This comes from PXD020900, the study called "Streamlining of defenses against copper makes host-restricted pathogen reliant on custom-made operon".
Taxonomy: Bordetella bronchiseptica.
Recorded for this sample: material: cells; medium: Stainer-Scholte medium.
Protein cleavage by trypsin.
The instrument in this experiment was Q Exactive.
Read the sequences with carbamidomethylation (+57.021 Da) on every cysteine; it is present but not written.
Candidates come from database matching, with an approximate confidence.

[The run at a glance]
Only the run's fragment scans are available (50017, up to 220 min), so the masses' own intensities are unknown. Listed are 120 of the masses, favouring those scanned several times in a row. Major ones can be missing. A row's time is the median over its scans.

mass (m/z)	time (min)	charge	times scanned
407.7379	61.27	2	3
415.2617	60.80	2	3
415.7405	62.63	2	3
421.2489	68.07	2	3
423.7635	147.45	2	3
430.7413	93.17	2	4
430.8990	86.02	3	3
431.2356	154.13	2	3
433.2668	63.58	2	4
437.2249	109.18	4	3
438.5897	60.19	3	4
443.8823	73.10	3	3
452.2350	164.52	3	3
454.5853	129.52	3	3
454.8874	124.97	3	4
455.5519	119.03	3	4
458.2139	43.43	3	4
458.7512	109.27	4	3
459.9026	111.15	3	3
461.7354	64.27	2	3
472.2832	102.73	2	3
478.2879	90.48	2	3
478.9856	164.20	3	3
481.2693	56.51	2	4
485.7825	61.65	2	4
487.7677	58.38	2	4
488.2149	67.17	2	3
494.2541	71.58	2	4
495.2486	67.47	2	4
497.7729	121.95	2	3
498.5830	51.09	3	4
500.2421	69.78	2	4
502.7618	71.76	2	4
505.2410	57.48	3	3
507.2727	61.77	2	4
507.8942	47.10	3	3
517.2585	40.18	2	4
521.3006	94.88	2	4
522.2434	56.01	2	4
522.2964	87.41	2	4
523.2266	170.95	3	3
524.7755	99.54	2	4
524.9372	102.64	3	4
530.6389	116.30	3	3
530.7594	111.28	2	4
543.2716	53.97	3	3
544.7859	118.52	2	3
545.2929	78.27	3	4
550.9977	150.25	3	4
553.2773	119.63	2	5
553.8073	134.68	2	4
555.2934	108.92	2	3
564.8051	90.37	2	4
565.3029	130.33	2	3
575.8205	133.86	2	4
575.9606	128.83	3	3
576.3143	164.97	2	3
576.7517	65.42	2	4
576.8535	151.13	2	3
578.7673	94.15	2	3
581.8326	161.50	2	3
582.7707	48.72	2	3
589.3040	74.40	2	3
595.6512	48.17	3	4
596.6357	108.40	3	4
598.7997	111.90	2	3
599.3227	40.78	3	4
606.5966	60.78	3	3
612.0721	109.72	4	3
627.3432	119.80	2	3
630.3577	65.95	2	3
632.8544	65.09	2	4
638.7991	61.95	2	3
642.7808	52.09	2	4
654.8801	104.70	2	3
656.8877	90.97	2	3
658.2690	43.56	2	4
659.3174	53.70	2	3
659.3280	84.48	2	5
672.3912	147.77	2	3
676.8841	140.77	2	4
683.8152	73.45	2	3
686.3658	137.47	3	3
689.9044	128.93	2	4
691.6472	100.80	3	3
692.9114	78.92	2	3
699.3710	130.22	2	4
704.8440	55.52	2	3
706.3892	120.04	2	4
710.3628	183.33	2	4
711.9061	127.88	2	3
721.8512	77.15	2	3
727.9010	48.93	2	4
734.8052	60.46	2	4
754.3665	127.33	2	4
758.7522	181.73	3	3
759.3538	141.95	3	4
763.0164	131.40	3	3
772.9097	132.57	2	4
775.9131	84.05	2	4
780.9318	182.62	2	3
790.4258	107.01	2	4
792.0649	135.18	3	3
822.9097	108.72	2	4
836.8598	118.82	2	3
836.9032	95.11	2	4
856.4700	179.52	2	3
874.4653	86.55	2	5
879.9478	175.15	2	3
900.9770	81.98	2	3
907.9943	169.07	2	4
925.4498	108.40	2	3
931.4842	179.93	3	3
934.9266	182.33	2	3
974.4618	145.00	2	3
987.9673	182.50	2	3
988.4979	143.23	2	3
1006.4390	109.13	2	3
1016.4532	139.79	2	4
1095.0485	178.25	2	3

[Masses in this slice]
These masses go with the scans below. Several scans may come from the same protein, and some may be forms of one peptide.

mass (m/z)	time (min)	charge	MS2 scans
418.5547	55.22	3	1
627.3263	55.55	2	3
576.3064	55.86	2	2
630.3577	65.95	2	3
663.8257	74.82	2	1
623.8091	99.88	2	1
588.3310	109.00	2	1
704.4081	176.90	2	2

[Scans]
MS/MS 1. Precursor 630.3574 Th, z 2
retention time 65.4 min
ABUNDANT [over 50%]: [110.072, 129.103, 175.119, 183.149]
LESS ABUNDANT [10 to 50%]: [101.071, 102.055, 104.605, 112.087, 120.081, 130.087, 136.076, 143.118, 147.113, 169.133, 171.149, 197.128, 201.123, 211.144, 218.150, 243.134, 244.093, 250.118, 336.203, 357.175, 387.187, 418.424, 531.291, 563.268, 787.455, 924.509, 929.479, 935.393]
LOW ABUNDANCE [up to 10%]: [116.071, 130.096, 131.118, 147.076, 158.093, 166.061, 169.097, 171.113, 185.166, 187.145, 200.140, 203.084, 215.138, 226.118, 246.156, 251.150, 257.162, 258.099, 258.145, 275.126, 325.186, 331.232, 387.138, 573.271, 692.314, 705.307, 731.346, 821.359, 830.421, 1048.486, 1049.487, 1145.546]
Sequence: VVHHLDEVLAK
Confidence: 99%
Labelled peaks:
- imm(E), 102.06
- imm(H), 110.07
- y1-H2O, 129.10
- y1-NH3, 130.09
- y1, 147.11
- a2, 171.15
- y2-H2O, 200.14
- y2-NH3, 201.12
- y2, 218.15
- y3, 331.23
- b3, 336.20
- y9^2, 531.29
- y7, 787.46
- b7, 830.42
- y8, 924.51
- b8, 929.48
Likely co-fragmented peptide: IPINEEGTEEK [z=2] - b2 211.14, y5 563.27, y6 692.31, y8 935.39, y9 1048.49

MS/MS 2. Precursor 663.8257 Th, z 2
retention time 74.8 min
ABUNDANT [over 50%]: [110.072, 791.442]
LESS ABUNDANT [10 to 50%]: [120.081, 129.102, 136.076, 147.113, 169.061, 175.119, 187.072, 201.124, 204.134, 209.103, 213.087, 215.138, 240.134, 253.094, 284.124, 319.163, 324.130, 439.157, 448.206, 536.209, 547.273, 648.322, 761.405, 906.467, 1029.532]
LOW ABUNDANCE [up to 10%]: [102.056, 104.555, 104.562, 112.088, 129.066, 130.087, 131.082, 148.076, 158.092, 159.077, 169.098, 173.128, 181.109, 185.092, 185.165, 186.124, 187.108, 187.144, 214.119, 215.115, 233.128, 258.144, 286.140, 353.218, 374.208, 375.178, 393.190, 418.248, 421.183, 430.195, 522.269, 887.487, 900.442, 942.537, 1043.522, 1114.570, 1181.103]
Sequence: PDAHDPYLVSGR
Confidence: 99%
Labelled peaks:
- imm(H), 110.07
- imm(R-NH3), 112.09
- imm(Y), 136.08
- y1-NH3, 158.09
- y1, 175.12
- a2, 185.09
- b2, 213.09
- y2-NH3, 215.12
- b3, 284.12
- int(DAH), 324.13
- int(PYL), 374.21
- a4, 393.19
- b4, 421.18
- int(DAHD), 439.16
- y9^2, 522.27
- b5, 536.21
- y7, 791.44
- y8, 906.47
- y9, 1043.52
- y10, 1114.57

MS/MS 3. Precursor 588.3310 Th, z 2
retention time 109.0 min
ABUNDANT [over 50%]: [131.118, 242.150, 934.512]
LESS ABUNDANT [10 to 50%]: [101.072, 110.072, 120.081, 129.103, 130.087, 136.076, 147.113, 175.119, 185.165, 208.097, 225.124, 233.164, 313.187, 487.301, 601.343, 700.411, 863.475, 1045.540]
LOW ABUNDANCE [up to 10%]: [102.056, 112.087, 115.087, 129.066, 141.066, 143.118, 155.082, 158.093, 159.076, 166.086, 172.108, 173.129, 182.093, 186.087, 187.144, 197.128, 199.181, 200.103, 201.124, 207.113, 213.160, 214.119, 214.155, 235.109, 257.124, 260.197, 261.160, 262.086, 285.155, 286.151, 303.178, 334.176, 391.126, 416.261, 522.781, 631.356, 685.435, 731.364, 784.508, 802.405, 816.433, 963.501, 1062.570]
Sequence: IQAYVNALQR
Confidence: 99%
Labelled peaks:
- imm(Q), 101.07
- imm(R-NH3), 112.09
- imm(Y), 136.08
- y1-NH3, 158.09
- int(QA-CO), 172.11
- y1, 175.12
- int(NA), 186.09
- int(QA), 200.10
- int(AY-CO), 207.11
- int(VN), 214.12
- a2, 214.16
- b2-NH3, 225.12
- int(AY), 235.11
- b2, 242.15
- int(VNA), 285.16
- y2-NH3, 286.15
- y2, 303.18
- b3, 313.19
- int(AYV), 334.18
- y3, 416.26
- y4, 487.30
- y5, 601.34
- y6, 700.41
- y7, 863.48
- y8, 934.51
- y9-NH3, 1045.54
- y9, 1062.57

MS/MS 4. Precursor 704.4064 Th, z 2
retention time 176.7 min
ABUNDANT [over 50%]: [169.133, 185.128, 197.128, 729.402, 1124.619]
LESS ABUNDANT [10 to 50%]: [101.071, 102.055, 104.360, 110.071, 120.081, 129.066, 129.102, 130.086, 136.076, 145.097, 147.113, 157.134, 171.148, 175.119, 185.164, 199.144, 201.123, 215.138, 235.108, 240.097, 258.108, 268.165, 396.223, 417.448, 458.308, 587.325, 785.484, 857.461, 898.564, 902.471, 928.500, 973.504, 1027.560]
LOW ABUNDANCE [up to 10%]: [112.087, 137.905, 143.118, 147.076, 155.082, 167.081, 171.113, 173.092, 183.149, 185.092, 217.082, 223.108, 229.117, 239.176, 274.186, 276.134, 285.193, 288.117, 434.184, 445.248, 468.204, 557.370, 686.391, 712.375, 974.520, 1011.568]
Sequence: IAVPVAQPATWVR
Confidence: 99%
Labelled peaks:
- imm(Q), 101.07
- imm(R-NH3), 112.09
- a2, 157.13
- y1, 175.12
- b2, 185.13
- int(AVP), 268.17
- y2, 274.19
- int(PVAQ), 396.22
- y6-NH3, 712.38
- y6, 729.40
- y7, 857.46
- y8, 928.50
- y9, 1027.56
- y10, 1124.62
Likely co-fragmented peptide: TADFASEVAAAAAGR [z=2] - b2 173.09, b3 288.12, y5 445.25, y7 587.33, y8 686.39, y10 902.47, y11 973.50

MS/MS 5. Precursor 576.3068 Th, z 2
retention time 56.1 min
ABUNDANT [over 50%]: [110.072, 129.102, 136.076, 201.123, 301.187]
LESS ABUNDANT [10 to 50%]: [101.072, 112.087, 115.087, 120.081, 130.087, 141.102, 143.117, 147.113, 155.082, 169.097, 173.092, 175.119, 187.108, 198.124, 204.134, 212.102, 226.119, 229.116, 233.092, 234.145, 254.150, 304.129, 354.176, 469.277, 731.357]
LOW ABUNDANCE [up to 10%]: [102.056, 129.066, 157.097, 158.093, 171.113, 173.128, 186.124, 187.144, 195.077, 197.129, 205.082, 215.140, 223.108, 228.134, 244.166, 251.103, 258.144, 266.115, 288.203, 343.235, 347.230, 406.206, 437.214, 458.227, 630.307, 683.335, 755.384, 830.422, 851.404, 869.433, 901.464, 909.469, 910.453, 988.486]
Sequence: PQQTLDPAPGK
Confidence: 99%
Labelled peaks:
- imm(Q), 101.07
- y1-H2O, 129.10
- y1-NH3, 130.09
- y1, 147.11
- y2-H2O, 186.12
- y2-NH3, 187.11
- a2, 198.12
- y2, 204.13
- b2, 226.12
- y3, 301.19
- b3, 354.18
- b4-H2O, 437.21
- int(QTLD), 458.23
- y5, 469.28
- b6, 683.34
- y9-NH3, 909.47

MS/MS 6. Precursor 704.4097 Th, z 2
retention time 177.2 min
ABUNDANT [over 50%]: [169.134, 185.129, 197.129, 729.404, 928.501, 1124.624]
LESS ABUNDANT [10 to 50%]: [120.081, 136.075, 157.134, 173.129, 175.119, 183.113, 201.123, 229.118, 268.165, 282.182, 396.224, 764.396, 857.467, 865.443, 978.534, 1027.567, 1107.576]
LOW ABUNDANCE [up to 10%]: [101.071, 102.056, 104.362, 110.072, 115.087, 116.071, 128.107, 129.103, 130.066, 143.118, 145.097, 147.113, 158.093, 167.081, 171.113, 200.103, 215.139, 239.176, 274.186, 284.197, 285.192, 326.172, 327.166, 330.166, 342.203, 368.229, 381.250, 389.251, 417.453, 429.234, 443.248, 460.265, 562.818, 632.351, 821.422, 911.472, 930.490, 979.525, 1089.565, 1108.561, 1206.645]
The same precursor as scan 4. Recurring here: scan 4's b2, y1, y2, y6, y7, y8, y9 and y10.
Sequence: IAVPVAQPATWVR
Confidence: 99%
Labelled peaks:
- imm(Q), 101.07
- int(AV-CO), 143.12
- a2, 157.13
- y1-NH3, 158.09
- int(VP-CO), 169.13
- int(AV), 171.11
- y1, 175.12
- b2, 185.13
- int(VP), 197.13
- int(AQ), 200.10
- int(AVP), 268.17
- y2, 274.19
- b3, 284.20
- b4, 381.25
- int(PVAQ), 396.22
- y7^2, 429.23
- y3, 460.27
- y10^2, 562.82
- y5, 632.35
- y6, 729.40
- y7, 857.47
- y8-NH3, 911.47
- y8, 928.50
- y9, 1027.57
- y10, 1124.62

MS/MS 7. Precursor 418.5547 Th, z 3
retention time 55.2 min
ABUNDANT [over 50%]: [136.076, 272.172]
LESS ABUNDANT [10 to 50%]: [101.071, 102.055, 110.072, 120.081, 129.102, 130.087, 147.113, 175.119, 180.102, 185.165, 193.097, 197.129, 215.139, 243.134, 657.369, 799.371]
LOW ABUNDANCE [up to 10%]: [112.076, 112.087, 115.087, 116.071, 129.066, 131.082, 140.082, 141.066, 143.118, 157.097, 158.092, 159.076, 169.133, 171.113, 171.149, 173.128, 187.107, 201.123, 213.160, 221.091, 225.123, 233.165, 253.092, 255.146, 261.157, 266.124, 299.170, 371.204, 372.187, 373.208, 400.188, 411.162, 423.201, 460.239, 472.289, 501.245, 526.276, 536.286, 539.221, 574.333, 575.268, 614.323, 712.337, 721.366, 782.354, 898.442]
Sequence: IELVSADHQNK
Confidence: 99%
Labelled peaks:
- imm(Q), 101.07
- imm(E), 102.06
- imm(H), 110.07
- y1-H2O, 129.10
- y1-NH3, 130.09
- y2^2, 131.08
- y1, 147.11
- a2, 215.14
- b2-H2O, 225.12
- b2, 243.13
- y2, 261.16
- y3-H2O, 371.20
- y3-NH3, 372.19
- y7^2, 400.19
- int(SADH), 411.16
- y4, 526.28
- y6, 712.34
- y7, 799.37
- y8, 898.44

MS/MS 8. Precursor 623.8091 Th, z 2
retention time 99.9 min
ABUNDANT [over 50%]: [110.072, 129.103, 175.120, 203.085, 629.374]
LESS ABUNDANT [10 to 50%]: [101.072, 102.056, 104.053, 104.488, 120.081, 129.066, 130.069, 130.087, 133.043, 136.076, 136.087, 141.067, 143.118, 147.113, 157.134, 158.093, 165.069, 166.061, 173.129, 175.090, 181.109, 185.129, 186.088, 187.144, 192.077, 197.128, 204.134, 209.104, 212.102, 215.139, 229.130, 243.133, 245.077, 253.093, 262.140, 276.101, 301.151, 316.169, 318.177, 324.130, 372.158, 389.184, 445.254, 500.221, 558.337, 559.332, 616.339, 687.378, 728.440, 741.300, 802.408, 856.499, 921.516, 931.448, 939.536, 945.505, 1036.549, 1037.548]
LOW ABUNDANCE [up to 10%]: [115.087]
Sequence: MAIEDAGGAINGK
Confidence: 99%
Labelled peaks:
- imm(E), 102.06
- imm(M), 104.05
- y1-H2O, 129.10
- y1-NH3, 130.09
- y1, 147.11
- a2, 175.09
- int(AGG), 186.09
- b2, 203.09
- y2, 204.13
- y3-NH3, 301.15
- b3, 316.17
- y3, 318.18
- y7, 616.34
- y8, 687.38
- y9, 802.41
- y10, 931.45
Likely co-fragmented peptide: EIM[Oxidation]QVALAQAR [z=2] - y1 175.12, b2 243.13, y4 445.25, y5 558.34, y6 629.37, y7 728.44, y8 856.50

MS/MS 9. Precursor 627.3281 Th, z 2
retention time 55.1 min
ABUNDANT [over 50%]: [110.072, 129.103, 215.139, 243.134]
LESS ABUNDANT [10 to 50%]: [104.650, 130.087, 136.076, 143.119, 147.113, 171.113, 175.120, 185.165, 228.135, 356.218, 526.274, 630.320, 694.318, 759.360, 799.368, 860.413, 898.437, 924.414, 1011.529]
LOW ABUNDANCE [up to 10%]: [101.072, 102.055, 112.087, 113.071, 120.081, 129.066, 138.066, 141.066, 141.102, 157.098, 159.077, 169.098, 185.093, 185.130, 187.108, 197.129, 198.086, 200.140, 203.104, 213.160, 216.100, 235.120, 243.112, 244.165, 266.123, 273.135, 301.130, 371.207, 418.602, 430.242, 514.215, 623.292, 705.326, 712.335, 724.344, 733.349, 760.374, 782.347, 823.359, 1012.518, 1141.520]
Same neutral mass as scan 7, at another charge and at about the same time. The peaks in common include scan 7's b2, y1, y4, y6, y7 and y8.
Sequence: IELVSADHQNK
Confidence: 99%
Labelled peaks:
- imm(Q), 101.07
- imm(E), 102.06
- imm(H), 110.07
- y1-H2O, 129.10
- y1-NH3, 130.09
- int(SA-H2O), 141.07
- y1, 147.11
- int(SA), 159.08
- int(VS-H2O), 169.10
- int(LV-CO), 185.17
- int(VS), 187.11
- int(LV), 213.16
- a2, 215.14
- b2, 243.13
- int(HQ), 266.12
- b3, 356.22
- y3-H2O, 371.21
- y4, 526.27
- y5-H2O, 623.29
- y6, 712.34
- y7-NH3, 782.35
- y7, 799.37
- y8, 898.44
- y9, 1011.53
Likely co-fragmented peptide: LGGTTEAEM[Oxidation]ATR [z=2] - b2 171.11, y1 175.12, b3 228.14, y6 694.32, y7 823.36, y8 924.41

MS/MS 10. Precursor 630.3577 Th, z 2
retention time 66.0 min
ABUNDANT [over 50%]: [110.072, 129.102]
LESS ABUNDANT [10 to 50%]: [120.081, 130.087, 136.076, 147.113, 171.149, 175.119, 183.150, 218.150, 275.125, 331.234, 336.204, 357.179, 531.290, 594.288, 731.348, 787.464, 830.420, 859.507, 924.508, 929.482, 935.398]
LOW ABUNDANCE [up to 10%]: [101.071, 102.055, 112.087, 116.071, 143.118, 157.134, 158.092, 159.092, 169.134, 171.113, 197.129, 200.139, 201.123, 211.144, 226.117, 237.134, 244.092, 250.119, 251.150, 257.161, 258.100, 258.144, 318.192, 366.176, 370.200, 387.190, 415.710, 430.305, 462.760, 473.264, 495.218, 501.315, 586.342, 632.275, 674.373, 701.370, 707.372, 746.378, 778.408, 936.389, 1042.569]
The same precursor as scan 1. The peaks in common include scan 1's b7, b8, y1, y2, y3, y7, y8 and y9^2.
Sequence: VVHHLDEVLAK
Confidence: 99%
Labelled peaks:
- imm(E), 102.06
- imm(H), 110.07
- y1-H2O, 129.10
- y1-NH3, 130.09
- y1, 147.11
- a2, 171.15
- y2-H2O, 200.14
- y2-NH3, 201.12
- y2, 218.15
- int(VH), 237.13
- int(HL), 251.15
- int(HH), 275.13
- b3-H2O, 318.19
- y3, 331.23
- b3, 336.20
- int(HLD), 366.18
- b7^2, 415.71
- y4, 430.31
- y8^2, 462.76
- b4, 473.26
- int(HLDE), 495.22
- y9^2, 531.29
- b5, 586.34
- y6, 674.37
- b6, 701.37
- y7, 787.46
- b7, 830.42
- y8, 924.51
- b8, 929.48
- b9, 1042.57

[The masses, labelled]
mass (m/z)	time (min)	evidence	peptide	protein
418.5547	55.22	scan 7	IELVSADHQNK	Receptor family ligand-binding protein (A0ABR4RJ93)
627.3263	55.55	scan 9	IELVSADHQNK	Receptor family ligand-binding protein (A0ABR4RJ93)
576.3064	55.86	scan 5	PQQTLDPAPGK	ycgR
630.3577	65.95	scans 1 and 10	VVHHLDEVLAK	ycgR
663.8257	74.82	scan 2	PDAHDPYLVSGR	ycgR
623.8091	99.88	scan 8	MAIEDAGGAINGK	Receptor family ligand-binding protein (A0ABR4RJ93)
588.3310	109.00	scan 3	IQAYVNALQR	ycgR
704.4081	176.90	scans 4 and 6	IAVPVAQPATWVR	ycgR

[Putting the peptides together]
- Scans 1, 2, 3, 4, 5, 6 and 10: 5 peptides of Flagellar brake protein YcgR (ycgR, A0ABR4R905). These scans cover residues 2-13, 123-135, 158-168, 188-198 and 220-229 of its 238 residues.
- Scans 7, 8 and 9: 2 peptides of Receptor family ligand-binding protein (L490_3567, A0ABR4RJ93). These scans cover residues 58-70 and 72-82 of its 404 residues.